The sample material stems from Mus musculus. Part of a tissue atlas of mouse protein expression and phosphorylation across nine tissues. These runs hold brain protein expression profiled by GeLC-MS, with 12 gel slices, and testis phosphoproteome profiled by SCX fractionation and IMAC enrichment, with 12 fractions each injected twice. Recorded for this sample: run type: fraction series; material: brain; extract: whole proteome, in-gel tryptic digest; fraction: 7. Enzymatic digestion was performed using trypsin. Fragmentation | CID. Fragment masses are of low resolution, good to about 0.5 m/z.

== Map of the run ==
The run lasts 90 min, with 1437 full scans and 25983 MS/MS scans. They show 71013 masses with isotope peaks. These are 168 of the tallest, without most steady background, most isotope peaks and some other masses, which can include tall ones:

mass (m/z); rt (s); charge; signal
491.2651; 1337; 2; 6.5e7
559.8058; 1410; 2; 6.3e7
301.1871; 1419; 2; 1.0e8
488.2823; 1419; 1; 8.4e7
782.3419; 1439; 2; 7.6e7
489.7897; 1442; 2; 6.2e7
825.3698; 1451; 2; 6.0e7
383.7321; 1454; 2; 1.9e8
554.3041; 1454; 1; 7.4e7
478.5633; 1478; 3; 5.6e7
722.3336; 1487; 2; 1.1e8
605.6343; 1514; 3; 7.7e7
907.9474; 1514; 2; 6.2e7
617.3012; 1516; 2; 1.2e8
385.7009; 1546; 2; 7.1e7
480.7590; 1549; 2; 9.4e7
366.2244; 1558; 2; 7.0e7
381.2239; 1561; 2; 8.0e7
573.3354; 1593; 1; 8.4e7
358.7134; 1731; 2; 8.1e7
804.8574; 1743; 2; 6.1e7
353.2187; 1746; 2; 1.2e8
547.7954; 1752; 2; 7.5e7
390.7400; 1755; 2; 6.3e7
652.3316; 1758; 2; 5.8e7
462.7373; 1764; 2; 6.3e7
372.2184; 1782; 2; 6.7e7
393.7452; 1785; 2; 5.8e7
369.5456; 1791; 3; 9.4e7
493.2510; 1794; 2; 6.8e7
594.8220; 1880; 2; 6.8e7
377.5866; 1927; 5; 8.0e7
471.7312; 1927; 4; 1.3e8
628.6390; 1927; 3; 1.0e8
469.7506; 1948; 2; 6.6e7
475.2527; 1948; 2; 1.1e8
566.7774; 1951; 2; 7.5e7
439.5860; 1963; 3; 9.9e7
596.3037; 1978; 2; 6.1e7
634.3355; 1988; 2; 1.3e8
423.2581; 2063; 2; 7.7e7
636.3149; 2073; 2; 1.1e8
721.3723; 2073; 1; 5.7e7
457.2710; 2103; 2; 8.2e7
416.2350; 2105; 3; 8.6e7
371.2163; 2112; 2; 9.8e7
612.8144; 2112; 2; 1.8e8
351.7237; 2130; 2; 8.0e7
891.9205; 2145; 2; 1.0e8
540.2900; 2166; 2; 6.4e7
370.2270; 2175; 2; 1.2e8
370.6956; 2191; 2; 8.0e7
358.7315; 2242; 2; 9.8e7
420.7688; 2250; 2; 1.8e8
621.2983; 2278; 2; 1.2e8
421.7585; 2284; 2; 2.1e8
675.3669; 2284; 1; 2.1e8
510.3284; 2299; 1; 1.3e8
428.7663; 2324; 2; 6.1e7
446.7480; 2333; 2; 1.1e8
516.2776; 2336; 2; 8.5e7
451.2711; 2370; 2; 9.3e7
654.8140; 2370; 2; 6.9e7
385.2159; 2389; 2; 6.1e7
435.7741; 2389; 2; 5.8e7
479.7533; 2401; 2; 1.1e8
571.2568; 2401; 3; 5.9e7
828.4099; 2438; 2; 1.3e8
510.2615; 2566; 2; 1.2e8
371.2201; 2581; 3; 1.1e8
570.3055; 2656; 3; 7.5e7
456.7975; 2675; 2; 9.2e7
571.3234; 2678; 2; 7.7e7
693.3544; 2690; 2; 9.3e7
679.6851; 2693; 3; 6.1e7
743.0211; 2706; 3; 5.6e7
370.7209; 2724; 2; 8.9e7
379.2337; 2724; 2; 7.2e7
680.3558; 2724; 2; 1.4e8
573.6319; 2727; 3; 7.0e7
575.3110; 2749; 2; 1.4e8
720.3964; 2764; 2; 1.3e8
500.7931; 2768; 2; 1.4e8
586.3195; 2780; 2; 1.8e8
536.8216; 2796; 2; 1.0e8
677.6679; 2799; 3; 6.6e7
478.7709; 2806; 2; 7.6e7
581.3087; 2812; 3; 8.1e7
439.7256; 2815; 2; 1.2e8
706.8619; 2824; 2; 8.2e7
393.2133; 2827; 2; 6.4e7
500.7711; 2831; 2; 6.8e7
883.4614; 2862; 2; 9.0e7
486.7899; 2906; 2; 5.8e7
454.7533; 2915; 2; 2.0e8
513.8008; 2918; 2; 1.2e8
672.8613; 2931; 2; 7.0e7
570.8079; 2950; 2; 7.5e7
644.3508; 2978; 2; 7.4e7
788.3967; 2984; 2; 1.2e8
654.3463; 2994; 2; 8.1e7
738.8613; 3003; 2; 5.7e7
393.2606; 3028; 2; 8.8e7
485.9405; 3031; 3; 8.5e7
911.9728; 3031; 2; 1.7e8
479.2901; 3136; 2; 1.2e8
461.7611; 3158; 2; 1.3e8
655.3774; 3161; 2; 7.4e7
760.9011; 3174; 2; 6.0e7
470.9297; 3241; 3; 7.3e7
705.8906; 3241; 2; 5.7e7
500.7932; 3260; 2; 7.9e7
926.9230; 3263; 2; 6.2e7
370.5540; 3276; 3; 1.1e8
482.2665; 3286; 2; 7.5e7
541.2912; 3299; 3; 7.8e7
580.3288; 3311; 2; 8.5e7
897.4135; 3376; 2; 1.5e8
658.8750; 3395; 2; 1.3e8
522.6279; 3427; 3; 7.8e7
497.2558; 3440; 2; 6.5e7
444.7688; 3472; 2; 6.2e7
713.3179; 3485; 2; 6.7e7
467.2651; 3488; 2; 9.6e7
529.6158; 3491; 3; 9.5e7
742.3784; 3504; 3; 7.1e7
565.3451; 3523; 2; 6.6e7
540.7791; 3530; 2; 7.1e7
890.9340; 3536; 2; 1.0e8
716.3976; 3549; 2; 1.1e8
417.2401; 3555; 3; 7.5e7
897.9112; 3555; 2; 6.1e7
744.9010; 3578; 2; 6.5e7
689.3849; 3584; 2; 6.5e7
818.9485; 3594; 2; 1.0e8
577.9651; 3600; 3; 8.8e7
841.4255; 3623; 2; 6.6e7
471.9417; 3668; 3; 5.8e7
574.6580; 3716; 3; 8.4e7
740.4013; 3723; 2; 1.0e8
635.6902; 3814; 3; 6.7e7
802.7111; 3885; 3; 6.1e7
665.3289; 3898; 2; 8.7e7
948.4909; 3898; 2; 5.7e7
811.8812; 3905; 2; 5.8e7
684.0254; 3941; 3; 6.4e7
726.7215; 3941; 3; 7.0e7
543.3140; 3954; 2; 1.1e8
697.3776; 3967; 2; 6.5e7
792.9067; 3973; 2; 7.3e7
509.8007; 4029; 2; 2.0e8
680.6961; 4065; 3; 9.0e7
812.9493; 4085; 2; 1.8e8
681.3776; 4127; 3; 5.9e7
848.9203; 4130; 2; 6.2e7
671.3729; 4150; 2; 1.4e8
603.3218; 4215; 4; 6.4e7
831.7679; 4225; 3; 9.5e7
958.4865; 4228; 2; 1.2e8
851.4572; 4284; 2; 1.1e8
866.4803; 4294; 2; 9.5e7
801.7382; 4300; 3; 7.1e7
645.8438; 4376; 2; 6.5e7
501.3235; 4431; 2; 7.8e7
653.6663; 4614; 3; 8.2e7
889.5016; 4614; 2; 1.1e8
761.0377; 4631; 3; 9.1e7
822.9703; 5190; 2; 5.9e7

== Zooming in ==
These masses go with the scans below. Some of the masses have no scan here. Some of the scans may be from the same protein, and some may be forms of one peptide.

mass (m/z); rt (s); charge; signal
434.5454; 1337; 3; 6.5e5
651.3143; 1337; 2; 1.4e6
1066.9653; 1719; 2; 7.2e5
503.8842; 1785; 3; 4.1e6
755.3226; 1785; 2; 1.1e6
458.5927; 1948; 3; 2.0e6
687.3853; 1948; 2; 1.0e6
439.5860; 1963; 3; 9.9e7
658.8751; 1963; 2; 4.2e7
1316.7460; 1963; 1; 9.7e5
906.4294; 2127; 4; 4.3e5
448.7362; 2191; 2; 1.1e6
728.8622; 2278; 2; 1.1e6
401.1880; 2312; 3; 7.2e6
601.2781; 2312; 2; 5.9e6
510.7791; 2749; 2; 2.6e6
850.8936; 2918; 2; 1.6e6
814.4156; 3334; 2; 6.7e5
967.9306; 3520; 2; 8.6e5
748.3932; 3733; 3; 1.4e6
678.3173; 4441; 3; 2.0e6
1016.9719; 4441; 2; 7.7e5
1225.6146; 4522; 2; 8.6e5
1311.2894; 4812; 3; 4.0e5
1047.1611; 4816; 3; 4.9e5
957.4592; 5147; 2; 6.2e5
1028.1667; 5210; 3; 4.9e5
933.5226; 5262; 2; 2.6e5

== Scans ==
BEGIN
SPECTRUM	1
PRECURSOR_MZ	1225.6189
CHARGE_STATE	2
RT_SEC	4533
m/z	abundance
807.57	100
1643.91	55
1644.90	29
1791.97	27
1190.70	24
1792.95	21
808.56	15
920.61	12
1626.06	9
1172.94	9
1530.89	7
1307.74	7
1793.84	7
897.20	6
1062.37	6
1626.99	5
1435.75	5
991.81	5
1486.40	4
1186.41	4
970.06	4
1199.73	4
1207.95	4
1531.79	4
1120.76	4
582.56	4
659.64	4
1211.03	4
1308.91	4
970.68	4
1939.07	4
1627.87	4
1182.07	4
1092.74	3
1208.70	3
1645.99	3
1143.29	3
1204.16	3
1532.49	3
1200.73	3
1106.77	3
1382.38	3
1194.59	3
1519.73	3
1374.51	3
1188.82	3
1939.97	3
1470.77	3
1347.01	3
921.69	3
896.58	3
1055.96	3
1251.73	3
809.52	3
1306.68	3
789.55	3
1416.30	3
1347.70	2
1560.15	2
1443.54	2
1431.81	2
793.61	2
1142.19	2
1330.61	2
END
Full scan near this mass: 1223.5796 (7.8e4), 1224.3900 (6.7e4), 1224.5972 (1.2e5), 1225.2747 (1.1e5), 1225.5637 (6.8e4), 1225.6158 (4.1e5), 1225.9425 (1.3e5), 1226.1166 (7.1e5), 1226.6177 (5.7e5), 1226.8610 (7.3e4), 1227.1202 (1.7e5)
Matches: none found

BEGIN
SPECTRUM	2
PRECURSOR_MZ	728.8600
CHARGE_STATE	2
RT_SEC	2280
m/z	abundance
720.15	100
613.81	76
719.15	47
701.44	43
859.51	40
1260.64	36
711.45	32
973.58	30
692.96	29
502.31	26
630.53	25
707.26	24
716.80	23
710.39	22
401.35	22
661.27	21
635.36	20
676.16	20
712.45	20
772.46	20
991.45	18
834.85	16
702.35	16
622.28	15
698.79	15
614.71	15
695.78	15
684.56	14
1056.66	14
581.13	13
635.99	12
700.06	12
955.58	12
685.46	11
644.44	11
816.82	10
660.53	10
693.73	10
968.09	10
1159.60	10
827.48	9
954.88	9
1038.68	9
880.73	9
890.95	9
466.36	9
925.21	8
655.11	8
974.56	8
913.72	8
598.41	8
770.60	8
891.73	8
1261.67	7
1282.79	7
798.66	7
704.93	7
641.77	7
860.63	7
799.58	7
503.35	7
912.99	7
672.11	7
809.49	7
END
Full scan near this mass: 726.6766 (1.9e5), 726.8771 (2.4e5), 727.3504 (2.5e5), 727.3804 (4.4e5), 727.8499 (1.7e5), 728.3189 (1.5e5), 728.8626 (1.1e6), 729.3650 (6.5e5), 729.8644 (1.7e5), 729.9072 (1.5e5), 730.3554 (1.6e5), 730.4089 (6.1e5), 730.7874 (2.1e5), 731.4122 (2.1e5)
Matches:
1. PVTWNSAAQTPER - very high
From: Raftlin-2 (Rftn2, Q8CHX7)
Peak labels: 401.35 y3, 502.31 y4, 630.53 y5, 701.44 y6, 772.46 y7, 859.51 y8, 973.58 y9, 1159.60 y10, 1260.64 y11, 598.41 b5, 827.48 b8, 955.58 b9, 1056.66 b10, 1282.79 b12, 466.36 b4-H2O, 809.49 b8-H2O, 720.15 parent-H2O^2, 503.35 y4 M+1, 702.35 y6 M+1, 860.63 y8 M+1, 974.56 y9 M+1, 1261.67 y11 M+1

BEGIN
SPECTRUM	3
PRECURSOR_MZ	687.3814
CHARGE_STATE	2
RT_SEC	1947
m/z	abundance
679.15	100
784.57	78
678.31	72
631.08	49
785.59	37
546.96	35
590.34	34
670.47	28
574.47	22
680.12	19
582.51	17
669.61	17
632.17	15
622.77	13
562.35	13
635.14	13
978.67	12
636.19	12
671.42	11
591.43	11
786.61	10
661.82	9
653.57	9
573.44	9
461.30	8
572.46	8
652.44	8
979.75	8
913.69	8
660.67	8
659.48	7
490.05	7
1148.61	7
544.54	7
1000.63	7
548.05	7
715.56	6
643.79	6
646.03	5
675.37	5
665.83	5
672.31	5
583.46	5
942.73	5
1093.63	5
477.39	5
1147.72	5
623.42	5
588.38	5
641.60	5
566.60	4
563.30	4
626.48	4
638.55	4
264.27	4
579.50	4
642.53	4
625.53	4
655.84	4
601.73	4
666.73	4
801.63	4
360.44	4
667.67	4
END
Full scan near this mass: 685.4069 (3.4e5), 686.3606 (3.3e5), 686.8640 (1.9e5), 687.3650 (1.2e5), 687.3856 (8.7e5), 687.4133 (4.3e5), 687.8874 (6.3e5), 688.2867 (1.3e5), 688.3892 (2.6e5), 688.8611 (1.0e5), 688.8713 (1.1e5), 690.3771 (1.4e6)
Matches:
1. LPANH(+57.02)PLLTGQR - high
From: V-type proton ATPase catalytic subunit A (Atp6v1a, P50516)
Peak labels: 461.30 y4, 574.47 y5, 784.57 y7, 978.67 y8, 490.05 y8^2, 546.96 y9^2, 582.51 y10^2, 631.08 y11^2, 590.34 b5, 913.69 b8, 264.27 b3-H2O, 572.46 b5-H2O, 562.35 a5, 659.48 a6, 573.44 b5-NH3 or y10-H2O^2, 670.47 y6-NH3 or b6-NH3, 678.31 parent-H2O^2, 591.43 b5 M+1, 785.59 y7 M+1, 979.75 y8 M+1

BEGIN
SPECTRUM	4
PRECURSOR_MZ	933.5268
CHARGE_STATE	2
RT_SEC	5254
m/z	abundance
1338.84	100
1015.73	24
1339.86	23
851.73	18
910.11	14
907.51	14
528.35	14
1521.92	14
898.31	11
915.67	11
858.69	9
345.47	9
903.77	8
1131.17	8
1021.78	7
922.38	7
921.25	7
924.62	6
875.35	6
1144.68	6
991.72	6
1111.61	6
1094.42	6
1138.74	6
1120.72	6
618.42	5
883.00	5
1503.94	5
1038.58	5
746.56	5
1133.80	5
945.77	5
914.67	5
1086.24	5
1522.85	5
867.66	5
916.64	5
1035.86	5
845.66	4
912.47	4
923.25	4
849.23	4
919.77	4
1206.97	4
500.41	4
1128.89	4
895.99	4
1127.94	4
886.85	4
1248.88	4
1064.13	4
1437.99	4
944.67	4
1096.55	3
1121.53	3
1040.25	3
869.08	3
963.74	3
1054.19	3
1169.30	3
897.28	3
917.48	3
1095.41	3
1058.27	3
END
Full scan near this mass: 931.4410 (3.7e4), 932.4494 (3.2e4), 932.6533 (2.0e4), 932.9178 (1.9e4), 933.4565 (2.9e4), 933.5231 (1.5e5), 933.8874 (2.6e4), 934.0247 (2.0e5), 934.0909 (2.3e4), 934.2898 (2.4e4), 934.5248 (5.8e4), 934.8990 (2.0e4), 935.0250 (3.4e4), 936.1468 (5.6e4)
Matches:
1. EGLEVPLIAVVQWSTPK - very high
From: Trafficking protein particle complex subunit 14 (Trappc14, Q3UTZ3)
Peak labels: 345.47 y3, 618.42 y5, 746.56 y6, 845.66 y7, 944.67 y8, 1015.73 y9, 1128.89 y10, 1338.84 y12, 1437.99 y13, 869.08 y16^2, 528.35 b5, 851.73 b8, 1021.78 b10, 1120.72 b11, 1248.88 b12, 1521.92 b14, 1111.61 y10-NH3, 1503.94 b14-H2O, 500.41 a5, 924.62 parent-H2O^2, 1121.53 b11 M+1, 1339.86 y12 M+1, 1522.85 b14 M+1

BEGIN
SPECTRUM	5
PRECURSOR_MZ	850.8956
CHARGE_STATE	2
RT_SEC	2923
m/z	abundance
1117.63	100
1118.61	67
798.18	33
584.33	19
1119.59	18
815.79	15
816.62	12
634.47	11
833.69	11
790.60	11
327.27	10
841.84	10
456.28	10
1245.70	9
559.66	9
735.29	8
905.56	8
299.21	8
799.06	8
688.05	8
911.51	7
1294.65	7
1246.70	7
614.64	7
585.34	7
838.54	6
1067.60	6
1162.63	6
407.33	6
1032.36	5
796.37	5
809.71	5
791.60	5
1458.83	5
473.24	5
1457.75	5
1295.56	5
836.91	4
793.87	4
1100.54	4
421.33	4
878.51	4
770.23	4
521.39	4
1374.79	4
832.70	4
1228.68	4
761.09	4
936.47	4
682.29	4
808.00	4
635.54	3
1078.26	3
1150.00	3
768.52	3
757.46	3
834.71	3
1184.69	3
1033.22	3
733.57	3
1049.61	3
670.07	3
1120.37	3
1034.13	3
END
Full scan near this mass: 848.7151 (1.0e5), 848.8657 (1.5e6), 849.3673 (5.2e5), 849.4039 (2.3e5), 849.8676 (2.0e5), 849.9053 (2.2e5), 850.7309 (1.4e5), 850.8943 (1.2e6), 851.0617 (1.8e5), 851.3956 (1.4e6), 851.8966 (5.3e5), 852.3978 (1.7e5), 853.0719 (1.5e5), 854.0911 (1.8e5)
Matches: unassigned

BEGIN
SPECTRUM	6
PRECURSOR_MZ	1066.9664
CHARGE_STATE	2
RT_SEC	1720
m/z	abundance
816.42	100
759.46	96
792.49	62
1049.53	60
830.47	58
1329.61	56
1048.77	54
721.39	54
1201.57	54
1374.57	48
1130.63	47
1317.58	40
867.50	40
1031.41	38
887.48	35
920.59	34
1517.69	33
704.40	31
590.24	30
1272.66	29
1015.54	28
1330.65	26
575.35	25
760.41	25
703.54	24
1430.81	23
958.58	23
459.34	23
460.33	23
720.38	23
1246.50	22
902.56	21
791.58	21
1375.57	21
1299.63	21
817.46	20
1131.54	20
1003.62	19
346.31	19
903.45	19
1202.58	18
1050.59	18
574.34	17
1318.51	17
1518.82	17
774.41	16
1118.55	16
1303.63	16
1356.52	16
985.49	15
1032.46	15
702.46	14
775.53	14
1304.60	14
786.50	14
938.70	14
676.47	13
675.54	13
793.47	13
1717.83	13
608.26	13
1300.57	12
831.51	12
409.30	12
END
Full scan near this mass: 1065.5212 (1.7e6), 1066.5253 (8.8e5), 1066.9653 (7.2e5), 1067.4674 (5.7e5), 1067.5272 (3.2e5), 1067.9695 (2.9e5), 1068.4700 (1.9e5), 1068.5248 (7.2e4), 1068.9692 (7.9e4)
Matches:
1. AGEASAESTGAADGAAPEEGE(+57.02)AK - very low
2. AGEASAESTGAADGAAPEE(+57.02)GEAK - very low
3. AGEASAESTGAADGAAPE(+57.02)EGEAK - very low
The fragments leave the site open.
From: Brain acid soluble protein 1 (Basp1, Q91XV3), if the peptide is right
Peak labels (first sequence): 590.24 y5, 816.42 y7, 887.48 y8, 958.58 y9, 1015.54 y10, 1130.63 y11, 1201.57 y12, 1272.66 y13, 1329.61 y14, 1430.81 y15, 1517.69 y16, 759.46 y16^2, 1717.83 y18, 938.70 y20^2, 1031.41 y22^2, 1118.55 b13, 1246.50 b15, 1317.58 b16, 786.50 b9-H2O, 985.49 b12-H2O, 1299.63 b16-H2O, 459.34 a6, 817.46 y7 M+1, 1131.54 y11 M+1, 1202.58 y12 M+1, 1300.57 b16-H2O M+1, 1318.51 b16 M+1, 1330.65 y14 M+1, 1518.82 y16 M+1

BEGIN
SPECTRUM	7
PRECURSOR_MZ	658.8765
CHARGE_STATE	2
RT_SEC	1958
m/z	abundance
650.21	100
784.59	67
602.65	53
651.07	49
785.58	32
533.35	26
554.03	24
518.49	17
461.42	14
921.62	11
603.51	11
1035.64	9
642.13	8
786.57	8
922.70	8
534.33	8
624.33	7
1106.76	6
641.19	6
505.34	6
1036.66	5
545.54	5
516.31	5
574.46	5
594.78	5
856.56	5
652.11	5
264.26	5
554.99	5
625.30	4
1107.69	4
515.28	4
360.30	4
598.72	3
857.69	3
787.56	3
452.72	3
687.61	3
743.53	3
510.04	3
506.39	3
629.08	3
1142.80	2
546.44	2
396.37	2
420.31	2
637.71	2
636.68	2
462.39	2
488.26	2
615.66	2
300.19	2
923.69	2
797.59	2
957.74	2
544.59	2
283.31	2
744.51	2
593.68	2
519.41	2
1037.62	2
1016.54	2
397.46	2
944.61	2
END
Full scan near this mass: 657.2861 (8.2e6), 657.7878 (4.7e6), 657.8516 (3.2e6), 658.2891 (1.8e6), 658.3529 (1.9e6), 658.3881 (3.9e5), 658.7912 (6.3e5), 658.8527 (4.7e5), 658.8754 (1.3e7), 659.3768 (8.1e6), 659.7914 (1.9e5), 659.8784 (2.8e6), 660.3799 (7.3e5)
Against scan 3, the neutral mass is about 57.01 Da lighter. Shared peaks include that scan's y4, y5 and y7. Shifted by that mass, divided by the ion's charge: that scan's b5 to 533.35, b8 to 856.56, y8 to 921.62, y9^2 to 518.49, y10^2 to 554.03.
Matches:
1. LPANHPLLTGQR - very high
From: V-type proton ATPase catalytic subunit A (Atp6v1a, P50516)
Peak labels: 360.30 y3, 461.42 y4, 574.46 y5, 687.61 y6, 784.59 y7, 921.62 y8, 1035.64 y9, 518.49 y9^2, 1106.76 y10, 554.03 y10^2, 602.65 y11^2, 396.37 b4, 533.35 b5, 743.53 b7, 856.56 b8, 957.74 b9, 1142.80 b11, 264.26 b3-H2O, 516.31 b5-NH3, 505.34 a5, 650.21 parent-H2O^2, 462.39 y4 M+1, 534.33 b5 M+1, 785.58 y7 M+1, 857.69 b8 M+1, 922.70 y8 M+1, 1036.66 y9 M+1, 1107.69 y10 M+1

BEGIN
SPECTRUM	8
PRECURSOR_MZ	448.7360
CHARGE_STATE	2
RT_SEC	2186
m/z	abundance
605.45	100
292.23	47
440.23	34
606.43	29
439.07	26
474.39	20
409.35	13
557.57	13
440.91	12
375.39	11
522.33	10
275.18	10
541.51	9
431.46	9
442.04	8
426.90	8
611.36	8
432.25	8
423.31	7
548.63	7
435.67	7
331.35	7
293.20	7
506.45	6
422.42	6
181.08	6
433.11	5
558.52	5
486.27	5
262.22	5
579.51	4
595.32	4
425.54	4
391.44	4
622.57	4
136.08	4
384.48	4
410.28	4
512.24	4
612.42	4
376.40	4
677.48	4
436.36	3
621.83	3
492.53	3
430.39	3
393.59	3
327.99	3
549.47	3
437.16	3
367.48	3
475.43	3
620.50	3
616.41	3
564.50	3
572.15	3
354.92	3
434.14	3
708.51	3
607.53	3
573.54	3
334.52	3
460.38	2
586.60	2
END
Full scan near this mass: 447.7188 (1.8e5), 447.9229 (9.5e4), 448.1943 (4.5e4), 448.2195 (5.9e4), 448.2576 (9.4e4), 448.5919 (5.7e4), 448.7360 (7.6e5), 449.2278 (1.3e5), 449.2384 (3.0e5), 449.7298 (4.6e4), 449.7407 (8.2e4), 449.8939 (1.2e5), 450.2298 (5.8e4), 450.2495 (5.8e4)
Matches:
1. YQMVISR - very high
From: EPM2A-interacting protein 1 (Epm2aip1, Q8VEH5)
Peak labels: 262.22 y2, 375.39 y3, 474.39 y4, 605.45 y5, 292.23 b2, 423.31 b3, 522.33 b4, 275.18 b2-NH3, 440.23 parent-H2O^2, 376.40 y3 M+1, 475.43 y4 M+1, 606.43 y5 M+1

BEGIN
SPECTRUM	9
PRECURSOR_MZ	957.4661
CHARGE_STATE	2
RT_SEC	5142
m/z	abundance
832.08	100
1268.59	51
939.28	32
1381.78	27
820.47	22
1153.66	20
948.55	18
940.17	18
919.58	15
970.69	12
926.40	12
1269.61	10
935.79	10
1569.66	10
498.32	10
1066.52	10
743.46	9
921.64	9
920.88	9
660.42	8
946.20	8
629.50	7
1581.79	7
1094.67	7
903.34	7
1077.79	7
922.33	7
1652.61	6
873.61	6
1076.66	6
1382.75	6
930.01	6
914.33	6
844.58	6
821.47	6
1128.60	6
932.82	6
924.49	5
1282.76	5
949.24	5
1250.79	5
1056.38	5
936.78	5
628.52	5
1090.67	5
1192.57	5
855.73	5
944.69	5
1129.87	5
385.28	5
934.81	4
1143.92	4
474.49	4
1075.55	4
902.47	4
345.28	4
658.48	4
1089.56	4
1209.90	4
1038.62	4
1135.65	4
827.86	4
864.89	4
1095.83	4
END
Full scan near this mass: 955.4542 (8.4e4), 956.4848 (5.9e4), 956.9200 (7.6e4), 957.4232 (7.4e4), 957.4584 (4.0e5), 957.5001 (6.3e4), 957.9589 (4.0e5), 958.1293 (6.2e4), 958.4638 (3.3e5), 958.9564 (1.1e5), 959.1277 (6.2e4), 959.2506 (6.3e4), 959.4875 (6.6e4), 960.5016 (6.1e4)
Matches:
1. QGFSLIDSFVC(+57.02)WETPK - high
From: Raftlin-2 (Rftn2, Q8CHX7)
Peak labels: 345.28 y3, 474.49 y4, 660.42 y5, 820.47 y6, 919.58 y7, 1066.52 y8, 1153.66 y9, 1268.59 y10, 1381.78 y11, 1581.79 y13, 1094.67 b10, 1569.66 b13, 902.47 y7-NH3, 1135.65 y9-H2O, 1250.79 y10-H2O, 628.52 b6-H2O, 629.50 b6-NH3, 743.46 b7-H2O, 1076.66 b10-H2O, 948.55 parent-H2O^2, 821.47 y6 M+1, 1095.83 b10 M+1, 1269.61 y10 M+1, 1382.75 y11 M+1

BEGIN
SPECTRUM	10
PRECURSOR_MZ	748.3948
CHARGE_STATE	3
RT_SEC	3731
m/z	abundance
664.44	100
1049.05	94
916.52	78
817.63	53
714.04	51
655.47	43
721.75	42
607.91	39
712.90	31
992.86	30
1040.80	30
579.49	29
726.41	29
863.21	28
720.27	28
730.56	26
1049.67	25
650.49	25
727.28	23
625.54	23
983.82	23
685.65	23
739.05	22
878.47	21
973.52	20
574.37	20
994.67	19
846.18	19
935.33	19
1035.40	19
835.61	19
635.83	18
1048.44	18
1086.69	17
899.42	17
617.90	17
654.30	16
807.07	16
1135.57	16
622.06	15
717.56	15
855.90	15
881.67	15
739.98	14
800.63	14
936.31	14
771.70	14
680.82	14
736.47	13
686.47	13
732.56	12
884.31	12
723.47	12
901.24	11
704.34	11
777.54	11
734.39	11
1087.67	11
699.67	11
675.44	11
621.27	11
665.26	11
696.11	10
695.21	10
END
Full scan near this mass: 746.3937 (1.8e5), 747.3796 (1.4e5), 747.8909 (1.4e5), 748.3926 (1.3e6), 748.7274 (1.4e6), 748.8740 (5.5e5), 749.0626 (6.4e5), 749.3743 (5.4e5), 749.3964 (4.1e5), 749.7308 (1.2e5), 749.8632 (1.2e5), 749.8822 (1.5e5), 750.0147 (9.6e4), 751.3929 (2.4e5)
Matches:
1. VGSH(+57.02)ITGGDIYGIVNENSLIK - low
2. VGSHITGGD(+57.02)IYGIVNENSLIK - very low
The fragments leave the site open.
From: V-type proton ATPase catalytic subunit A (Atp6v1a, P50516), if the peptide is right
Peak labels (first sequence): 574.37 y5, 817.63 y7, 916.52 y8, 1086.69 y10, 625.54 y11^2, 579.49 b11^2, 607.91 b12^2, 664.44 b13^2, 714.04 b14^2, 835.61 b16^2, 1049.05 b20^2, 655.47 b13-H2O^2, 1087.67 y10 M+1

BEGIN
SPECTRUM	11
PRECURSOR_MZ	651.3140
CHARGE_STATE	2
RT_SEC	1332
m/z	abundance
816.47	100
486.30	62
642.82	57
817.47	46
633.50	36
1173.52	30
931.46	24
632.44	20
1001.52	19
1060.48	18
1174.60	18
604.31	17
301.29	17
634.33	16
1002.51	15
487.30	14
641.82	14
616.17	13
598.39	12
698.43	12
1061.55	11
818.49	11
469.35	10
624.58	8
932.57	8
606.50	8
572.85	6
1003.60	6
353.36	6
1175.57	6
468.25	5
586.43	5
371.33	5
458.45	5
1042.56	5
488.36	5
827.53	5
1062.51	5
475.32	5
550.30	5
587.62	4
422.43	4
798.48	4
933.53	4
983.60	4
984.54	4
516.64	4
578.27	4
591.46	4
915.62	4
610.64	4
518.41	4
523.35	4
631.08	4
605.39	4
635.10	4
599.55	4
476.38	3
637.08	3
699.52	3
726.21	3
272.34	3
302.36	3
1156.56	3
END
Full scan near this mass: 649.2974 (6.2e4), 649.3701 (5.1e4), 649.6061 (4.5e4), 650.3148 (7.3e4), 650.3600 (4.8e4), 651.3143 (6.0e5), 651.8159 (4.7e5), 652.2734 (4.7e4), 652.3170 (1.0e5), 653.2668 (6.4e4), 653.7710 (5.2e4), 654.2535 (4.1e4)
Matches:
1. KLEDPDESSPGK - very high
From: Raftlin-2 (Rftn2, Q8CHX7)
Peak labels: 301.29 y3, 475.32 y5, 604.31 y6, 816.47 y8, 931.46 y9, 1060.48 y10, 1173.52 y11, 486.30 b4, 698.43 b6, 827.53 b7, 1001.52 b9, 586.43 y6-H2O, 798.48 y8-H2O, 1042.56 y10-H2O, 1156.56 y11-NH3, 353.36 b3-H2O, 468.25 b4-H2O, 469.35 b4-NH3, 983.60 b9-H2O, 487.30 b4 M+1, 605.39 y6 M+1, 699.52 b6 M+1, 817.47 y8 M+1, 932.57 y9 M+1, 1002.51 b9 M+1, 1061.55 y10 M+1, 1174.60 y11 M+1

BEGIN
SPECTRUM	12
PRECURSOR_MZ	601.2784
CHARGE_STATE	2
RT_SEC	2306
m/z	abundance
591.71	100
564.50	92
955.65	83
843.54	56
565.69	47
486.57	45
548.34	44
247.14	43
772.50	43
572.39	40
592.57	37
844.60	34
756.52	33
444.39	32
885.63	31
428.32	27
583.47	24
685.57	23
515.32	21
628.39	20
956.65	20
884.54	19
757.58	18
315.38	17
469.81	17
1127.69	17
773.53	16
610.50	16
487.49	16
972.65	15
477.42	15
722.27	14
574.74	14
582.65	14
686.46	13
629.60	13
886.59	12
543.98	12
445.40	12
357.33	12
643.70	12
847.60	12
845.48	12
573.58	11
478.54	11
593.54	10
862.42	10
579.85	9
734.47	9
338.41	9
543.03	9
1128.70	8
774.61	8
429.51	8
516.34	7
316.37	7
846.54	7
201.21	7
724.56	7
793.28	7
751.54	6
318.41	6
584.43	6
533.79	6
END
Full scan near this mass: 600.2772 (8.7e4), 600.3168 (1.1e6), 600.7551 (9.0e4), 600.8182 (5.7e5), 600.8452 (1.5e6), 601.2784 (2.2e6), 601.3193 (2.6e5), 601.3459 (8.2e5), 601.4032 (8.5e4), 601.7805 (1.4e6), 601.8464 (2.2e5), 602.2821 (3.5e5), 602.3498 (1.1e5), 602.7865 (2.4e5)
Matches:
1. ADKEAGGGDAGPR picked at isotope +1 - high
From: Heat shock 70 kDa protein 12A (Hspa12a, Q8K0U4)
Peak labels: 572.39 y6, 444.39 b4, 515.32 y5 or b5, 686.46 y8 or b8, 591.71 parent-H2O^2, 445.40 b4 M+1, 573.58 y6 M+1

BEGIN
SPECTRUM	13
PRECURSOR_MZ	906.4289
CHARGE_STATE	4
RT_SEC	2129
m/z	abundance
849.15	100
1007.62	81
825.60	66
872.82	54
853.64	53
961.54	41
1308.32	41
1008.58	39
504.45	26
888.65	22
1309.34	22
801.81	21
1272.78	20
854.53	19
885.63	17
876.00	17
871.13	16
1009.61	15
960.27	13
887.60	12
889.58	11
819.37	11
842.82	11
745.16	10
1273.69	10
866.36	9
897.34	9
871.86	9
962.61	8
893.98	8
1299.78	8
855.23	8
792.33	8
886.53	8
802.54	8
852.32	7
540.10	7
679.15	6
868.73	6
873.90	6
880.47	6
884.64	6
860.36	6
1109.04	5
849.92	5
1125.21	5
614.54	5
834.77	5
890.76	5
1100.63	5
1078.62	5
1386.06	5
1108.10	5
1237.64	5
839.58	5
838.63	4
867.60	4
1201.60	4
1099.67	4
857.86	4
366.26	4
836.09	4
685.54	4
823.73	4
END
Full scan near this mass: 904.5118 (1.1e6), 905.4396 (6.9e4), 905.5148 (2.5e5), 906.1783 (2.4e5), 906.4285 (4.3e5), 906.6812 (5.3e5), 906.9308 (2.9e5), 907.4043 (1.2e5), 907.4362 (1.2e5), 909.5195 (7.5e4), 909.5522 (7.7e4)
Matches:
1. AEPEKSEGAAEEQPEPAPAPEQEAAAPGPAAGGE(+57.02)APK - very low
From: Brain acid soluble protein 1 (Basp1, Q91XV3), if the peptide is right
Peak labels: 888.65 y19^2, 1099.67 b11, 876.00 b17^2, 960.27 b19^2, 1201.60 b23^2, 1272.78 b25^2, 1308.32 b26^2

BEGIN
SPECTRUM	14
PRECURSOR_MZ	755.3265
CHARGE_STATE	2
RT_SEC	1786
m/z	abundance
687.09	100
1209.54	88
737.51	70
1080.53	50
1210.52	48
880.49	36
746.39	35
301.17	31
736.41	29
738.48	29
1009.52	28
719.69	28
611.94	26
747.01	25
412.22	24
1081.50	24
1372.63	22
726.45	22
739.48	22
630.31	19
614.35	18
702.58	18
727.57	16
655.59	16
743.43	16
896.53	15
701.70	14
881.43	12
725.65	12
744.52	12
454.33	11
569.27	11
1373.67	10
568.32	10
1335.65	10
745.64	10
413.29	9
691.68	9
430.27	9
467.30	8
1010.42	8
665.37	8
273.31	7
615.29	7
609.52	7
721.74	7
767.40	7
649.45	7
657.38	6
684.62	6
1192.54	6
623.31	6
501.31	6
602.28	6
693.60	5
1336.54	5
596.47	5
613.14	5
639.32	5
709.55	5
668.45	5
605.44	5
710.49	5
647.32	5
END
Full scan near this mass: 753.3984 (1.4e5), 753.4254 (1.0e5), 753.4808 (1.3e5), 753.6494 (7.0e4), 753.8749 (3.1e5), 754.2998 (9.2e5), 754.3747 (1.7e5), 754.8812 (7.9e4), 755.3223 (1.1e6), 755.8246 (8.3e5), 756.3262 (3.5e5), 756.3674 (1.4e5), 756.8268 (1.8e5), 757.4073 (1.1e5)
Matches:
1. HYEAEHEFYER - very high
From: EPM2A-interacting protein 1 (Epm2aip1, Q8VEH5)
Peak labels: 467.30 y3, 614.35 y4, 743.43 y5, 880.49 y6, 1009.52 y7, 1080.53 y8, 1209.54 y9, 605.44 y9^2, 1372.63 y10, 687.09 y10^2, 301.17 b2, 430.27 b3, 501.31 b4, 630.31 b5, 767.40 b6, 896.53 b7, 1335.65 b10, 668.45 b10^2, 726.45 y5-NH3, 1192.54 y9-NH3, 412.22 b3-H2O, 273.31 a2, 602.28 a5, 746.39 parent-H2O^2, 413.29 b3-H2O M+1, 615.29 y4 M+1, 881.43 y6 M+1, 1010.42 y7 M+1, 1081.50 y8 M+1, 1210.52 y9 M+1, 1336.54 b10 M+1, 1373.67 y10 M+1

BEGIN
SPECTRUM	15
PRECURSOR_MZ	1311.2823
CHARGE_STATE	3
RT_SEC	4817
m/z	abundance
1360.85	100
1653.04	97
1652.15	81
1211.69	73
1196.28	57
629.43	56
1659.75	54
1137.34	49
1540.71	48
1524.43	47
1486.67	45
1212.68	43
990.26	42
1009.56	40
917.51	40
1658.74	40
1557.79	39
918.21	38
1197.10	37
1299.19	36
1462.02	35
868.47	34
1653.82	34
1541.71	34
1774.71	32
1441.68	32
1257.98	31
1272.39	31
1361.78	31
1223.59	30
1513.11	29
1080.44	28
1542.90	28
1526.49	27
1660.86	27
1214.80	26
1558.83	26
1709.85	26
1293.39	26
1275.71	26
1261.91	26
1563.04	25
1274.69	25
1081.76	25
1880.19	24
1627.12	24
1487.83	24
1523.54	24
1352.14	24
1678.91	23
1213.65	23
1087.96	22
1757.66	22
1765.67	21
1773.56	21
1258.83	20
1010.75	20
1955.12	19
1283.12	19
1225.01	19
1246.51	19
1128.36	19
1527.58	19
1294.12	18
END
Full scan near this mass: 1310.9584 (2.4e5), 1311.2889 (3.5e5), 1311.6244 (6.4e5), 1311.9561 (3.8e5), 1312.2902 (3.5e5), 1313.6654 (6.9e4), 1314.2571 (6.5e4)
Matches: unidentified

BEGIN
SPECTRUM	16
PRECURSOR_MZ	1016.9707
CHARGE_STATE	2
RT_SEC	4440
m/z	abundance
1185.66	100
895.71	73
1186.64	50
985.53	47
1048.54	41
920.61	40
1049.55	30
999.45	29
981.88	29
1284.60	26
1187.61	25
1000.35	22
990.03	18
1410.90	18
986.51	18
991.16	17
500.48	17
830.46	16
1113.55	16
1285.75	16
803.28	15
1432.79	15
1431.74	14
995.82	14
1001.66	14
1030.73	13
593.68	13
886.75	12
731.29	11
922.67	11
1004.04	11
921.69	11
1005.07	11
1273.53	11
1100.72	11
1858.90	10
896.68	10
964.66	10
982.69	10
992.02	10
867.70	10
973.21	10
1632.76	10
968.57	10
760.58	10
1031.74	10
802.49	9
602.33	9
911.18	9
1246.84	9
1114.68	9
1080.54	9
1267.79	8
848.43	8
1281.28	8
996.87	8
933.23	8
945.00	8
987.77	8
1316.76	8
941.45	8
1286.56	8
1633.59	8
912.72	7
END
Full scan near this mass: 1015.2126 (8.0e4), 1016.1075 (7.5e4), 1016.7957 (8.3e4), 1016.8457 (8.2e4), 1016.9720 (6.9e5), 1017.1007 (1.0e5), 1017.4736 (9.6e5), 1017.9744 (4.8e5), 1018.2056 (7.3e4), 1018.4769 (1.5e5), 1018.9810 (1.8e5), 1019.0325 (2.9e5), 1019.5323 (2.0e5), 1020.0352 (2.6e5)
Matches:
1. GWGEGDFVHQC(+57.02)MEVLLR - very high
From: EPM2A-interacting protein 1 (Epm2aip1, Q8VEH5)
Peak labels: 500.48 y4, 760.58 y6, 920.61 y7, 1048.54 y8, 1185.66 y9, 593.68 y9^2, 1284.60 y10, 1431.74 y11, 802.49 y13^2, 895.71 y15^2, 602.33 b6, 848.43 b8, 985.53 b9, 1113.55 b10, 1273.53 b11, 1632.76 b14, 1858.90 b16, 1267.79 y10-NH3, 731.29 b7-H2O, 830.46 b8-H2O, 921.69 y7 M+1, 986.51 b9 M+1, 1049.55 y8 M+1, 1114.68 b10 M+1, 1186.64 y9 M+1, 1285.75 y10 M+1, 1432.79 y11 M+1, 1633.59 b14 M+1

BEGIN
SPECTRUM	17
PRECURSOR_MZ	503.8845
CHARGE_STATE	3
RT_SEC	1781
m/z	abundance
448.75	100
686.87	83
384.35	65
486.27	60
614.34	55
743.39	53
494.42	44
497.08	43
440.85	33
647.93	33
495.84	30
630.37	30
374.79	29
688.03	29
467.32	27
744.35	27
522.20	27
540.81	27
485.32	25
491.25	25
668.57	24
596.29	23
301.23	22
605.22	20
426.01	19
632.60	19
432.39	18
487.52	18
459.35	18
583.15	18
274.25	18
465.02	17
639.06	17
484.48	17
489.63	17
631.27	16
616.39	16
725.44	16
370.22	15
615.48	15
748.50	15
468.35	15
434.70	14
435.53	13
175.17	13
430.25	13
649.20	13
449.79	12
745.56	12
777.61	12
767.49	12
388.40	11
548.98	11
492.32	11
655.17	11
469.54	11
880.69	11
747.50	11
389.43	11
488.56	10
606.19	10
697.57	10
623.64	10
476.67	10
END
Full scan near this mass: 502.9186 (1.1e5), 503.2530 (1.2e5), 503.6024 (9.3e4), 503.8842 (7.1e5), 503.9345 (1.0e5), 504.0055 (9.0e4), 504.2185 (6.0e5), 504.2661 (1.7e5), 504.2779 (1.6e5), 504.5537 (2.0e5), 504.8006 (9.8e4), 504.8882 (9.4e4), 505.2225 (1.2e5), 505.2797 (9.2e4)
Same neutral mass as scan 14, in a different charge state and at about the same time. The peaks in common include that scan's b3, b5, b6, b10^2, y3, y4, y5 and y10^2.
Matches:
1. HYEAEHEFYER - very high
From: EPM2A-interacting protein 1 (Epm2aip1, Q8VEH5)
Peak labels: 175.17 y1, 467.32 y3, 614.34 y4, 743.39 y5, 440.85 y6^2, 540.81 y8^2, 686.87 y10^2, 301.23 b2, 430.25 b3, 630.37 b5, 767.49 b6, 384.35 b6^2, 448.75 b7^2, 522.20 b8^2, 668.57 b10^2, 615.48 y4 M+1, 631.27 b5 M+1, 744.35 y5 M+1

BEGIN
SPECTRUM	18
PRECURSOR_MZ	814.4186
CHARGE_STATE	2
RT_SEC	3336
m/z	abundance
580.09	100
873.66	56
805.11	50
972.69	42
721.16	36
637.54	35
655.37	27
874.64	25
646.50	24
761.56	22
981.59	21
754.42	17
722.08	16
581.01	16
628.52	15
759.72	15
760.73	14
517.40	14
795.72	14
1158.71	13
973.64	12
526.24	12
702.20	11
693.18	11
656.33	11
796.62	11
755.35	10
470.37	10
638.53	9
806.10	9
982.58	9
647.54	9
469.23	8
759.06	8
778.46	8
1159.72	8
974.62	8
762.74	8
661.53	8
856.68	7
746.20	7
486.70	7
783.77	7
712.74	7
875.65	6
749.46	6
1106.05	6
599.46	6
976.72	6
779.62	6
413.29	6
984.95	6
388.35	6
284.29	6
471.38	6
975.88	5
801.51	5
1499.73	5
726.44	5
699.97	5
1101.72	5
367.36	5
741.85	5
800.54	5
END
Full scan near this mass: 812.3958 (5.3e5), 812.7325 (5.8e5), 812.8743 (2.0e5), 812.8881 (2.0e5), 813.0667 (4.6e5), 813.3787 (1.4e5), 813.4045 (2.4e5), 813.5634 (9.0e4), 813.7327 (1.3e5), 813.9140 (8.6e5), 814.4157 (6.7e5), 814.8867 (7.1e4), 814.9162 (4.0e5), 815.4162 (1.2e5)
Matches: unknown

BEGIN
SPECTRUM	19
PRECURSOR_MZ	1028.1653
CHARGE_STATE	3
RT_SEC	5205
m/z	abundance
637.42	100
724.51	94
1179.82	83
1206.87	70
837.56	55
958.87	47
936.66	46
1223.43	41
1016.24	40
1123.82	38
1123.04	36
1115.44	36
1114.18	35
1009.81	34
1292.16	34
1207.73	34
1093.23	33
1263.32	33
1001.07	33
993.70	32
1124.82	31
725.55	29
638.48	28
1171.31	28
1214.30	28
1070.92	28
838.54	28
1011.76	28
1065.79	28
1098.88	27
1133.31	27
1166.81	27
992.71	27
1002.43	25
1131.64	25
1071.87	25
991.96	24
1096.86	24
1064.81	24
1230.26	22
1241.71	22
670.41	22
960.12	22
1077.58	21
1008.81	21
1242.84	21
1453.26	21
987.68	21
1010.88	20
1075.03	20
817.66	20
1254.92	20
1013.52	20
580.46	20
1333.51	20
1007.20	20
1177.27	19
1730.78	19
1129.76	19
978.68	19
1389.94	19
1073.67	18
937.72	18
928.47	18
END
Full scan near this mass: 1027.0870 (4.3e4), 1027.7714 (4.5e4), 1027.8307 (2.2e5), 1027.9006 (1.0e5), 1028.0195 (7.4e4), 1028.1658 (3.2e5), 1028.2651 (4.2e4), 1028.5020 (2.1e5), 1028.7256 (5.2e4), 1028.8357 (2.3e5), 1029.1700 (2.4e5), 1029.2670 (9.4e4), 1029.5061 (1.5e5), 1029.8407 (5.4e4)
Matches:
1. NNQSIIFENNQADLENATEVLSGYLER picked at isotope +1 - moderate
2. NNQSIIFENNQADLEN(+0.98)ATEVLSGYLER - very low
From: E3 ubiquitin-protein ligase ARIH1 (Arih1, Q9Z1K5), if the peptide is right
Peak labels (first sequence): 580.46 y4, 637.42 y5, 724.51 y6, 837.56 y7, 936.66 y8, 1065.79 y9, 1166.81 y10, 1011.76 y18^2, 1133.31 y20^2, 1206.87 y21^2, 1263.32 y22^2, 670.41 b6, 817.66 b7, 1730.78 b15, 958.87 b17^2, 1073.67 b19^2, 1123.04 b20^2, 1179.82 b21^2, 1223.43 b22^2, 1333.51 b24^2, 1389.94 b25^2, 928.47 b8-H2O, 1064.81 b19-H2O^2, 1114.18 b20-H2O^2, 1214.30 b22-H2O^2, 638.48 y5 M+1, 725.55 y6 M+1, 838.54 y7 M+1, 937.72 y8 M+1

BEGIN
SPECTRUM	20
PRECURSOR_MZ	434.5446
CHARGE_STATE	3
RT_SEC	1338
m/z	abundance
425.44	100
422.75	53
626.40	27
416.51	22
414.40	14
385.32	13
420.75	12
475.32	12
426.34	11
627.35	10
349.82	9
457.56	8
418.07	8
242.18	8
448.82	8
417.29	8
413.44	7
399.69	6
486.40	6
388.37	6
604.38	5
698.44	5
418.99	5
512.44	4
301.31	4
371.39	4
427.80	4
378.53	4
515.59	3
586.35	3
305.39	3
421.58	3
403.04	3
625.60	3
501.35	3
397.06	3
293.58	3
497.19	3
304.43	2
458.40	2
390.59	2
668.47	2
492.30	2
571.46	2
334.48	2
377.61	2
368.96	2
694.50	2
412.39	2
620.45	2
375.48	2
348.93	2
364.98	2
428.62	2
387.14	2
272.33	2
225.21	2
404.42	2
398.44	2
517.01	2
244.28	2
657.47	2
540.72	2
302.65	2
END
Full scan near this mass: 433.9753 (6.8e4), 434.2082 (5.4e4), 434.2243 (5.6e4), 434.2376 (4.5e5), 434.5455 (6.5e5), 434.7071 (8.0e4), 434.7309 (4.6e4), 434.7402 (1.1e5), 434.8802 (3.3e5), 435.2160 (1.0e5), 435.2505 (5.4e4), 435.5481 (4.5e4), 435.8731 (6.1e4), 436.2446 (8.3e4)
The same neutral mass as scan 11, at another charge and at about the same time. Shared peaks include that scan's b4, b6, y3, y5 and y6.
Matches:
1. KLEDPDESSPGK - very high
From: Raftlin-2 (Rftn2, Q8CHX7)
Peak labels: 301.31 y3, 388.37 y4, 475.32 y5, 604.38 y6, 242.18 b2, 371.39 b3, 486.40 b4, 698.44 b6, 349.82 b6^2, 414.40 b7^2, 501.35 b9^2

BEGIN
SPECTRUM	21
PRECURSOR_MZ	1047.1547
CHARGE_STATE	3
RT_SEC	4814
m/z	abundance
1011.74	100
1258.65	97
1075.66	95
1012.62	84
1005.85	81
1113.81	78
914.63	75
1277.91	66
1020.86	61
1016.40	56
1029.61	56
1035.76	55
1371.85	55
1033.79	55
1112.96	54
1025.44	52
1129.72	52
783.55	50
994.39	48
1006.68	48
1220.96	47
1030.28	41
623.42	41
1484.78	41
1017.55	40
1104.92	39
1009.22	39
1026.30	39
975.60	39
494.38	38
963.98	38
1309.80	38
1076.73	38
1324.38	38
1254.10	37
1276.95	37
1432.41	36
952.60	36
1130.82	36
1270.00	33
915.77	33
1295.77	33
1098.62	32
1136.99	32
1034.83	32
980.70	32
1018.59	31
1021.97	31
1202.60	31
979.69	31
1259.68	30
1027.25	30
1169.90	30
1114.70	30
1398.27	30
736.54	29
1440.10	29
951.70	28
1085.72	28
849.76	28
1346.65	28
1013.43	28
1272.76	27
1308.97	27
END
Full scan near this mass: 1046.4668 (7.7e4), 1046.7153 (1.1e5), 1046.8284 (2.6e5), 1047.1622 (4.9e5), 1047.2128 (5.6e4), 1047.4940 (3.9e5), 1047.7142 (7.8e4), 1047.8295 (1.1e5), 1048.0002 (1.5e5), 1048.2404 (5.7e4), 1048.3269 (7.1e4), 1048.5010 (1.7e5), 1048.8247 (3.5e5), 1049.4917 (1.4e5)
Matches:
1. SQELQSQLSQC(+57.02)NNALEN(+0.98)SEELLEFATR - low
2. SQELQSQLSQC(+57.02)NN(+0.98)ALENSEELLEFATR - very low
3. SQELQSQLSQC(+57.02)N(+0.98)NALENSEELLEFATR - very low
The fragments leave the site open.
From: FSD1-like protein (Fsd1l, Q8BYN5), if the peptide is right
Peak labels (first sequence): 494.38 y4, 623.42 y5, 736.54 y6, 849.76 y7, 1309.80 y11, 1113.81 y19^2, 1277.91 y22^2, 1398.27 y24^2, 914.63 b8, 1129.72 b10, 1202.60 b21^2, 1272.76 b11-NH3, 915.77 b8 M+1, 1130.82 b10 M+1

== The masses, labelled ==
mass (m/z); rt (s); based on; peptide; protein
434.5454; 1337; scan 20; KLEDPDESSPGK; Rftn2
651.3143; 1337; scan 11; KLEDPDESSPGK; Rftn2
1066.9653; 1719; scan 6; AGEASAESTGAADGAAPEEGE(+57.02)AK (only a guess); Basp1, if the peptide is right
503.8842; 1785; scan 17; HYEAEHEFYER; Epm2aip1
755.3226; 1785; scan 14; HYEAEHEFYER; Epm2aip1
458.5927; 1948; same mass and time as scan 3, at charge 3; LPANH(+57.02)PLLTGQR; Atp6v1a
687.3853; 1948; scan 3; LPANH(+57.02)PLLTGQR; Atp6v1a
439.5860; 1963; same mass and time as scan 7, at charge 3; LPANHPLLTGQR; Atp6v1a
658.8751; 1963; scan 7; LPANHPLLTGQR; Atp6v1a
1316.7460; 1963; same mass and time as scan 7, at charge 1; LPANHPLLTGQR; Atp6v1a
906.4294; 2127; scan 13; AEPEKSEGAAEEQPEPAPAPEQEAAAPGPAAGGE(+57.02)APK (only a guess); Basp1, if the peptide is right
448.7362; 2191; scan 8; YQMVISR; Epm2aip1
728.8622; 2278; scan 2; PVTWNSAAQTPER; Rftn2
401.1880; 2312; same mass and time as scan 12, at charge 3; ADKEAGGGDAGPR picked at isotope +1; Hspa12a
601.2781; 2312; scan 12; ADKEAGGGDAGPR picked at isotope +1; Hspa12a
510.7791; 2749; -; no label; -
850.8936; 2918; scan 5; no label; -
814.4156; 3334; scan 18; no label; -
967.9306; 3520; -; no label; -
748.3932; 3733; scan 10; VGSH(+57.02)ITGGDIYGIVNENSLIK (only a guess); Atp6v1a, if the peptide is right
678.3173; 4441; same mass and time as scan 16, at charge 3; GWGEGDFVHQC(+57.02)MEVLLR; Epm2aip1
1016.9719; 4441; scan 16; GWGEGDFVHQC(+57.02)MEVLLR; Epm2aip1
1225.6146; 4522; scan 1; no label; -
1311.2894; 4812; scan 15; no label; -
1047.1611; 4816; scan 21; SQELQSQLSQC(+57.02)NNALEN(+0.98)SEELLEFATR (uncertain); Fsd1l, if the peptide is right
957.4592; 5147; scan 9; QGFSLIDSFVC(+57.02)WETPK; Rftn2
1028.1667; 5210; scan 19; NNQSIIFENNQADLENATEVLSGYLER picked at isotope +1 (uncertain); Arih1, if the peptide is right
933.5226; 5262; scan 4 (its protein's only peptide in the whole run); EGLEVPLIAVVQWSTPK; Trappc14 (rests on one peptide)

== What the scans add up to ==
- Scans 2, 9, 11 and 20: 3 peptides of Raftlin-2 (Rftn2, Q8CHX7). These scans cover residues 7-18, 293-308 and 399-411 of its 500 residues.
- Scans 8, 14, 16 and 17: 3 peptides of EPM2A-interacting protein 1 (Epm2aip1, Q8VEH5). These scans cover residues 57-67, 115-131 and 461-467 of its 606 residues.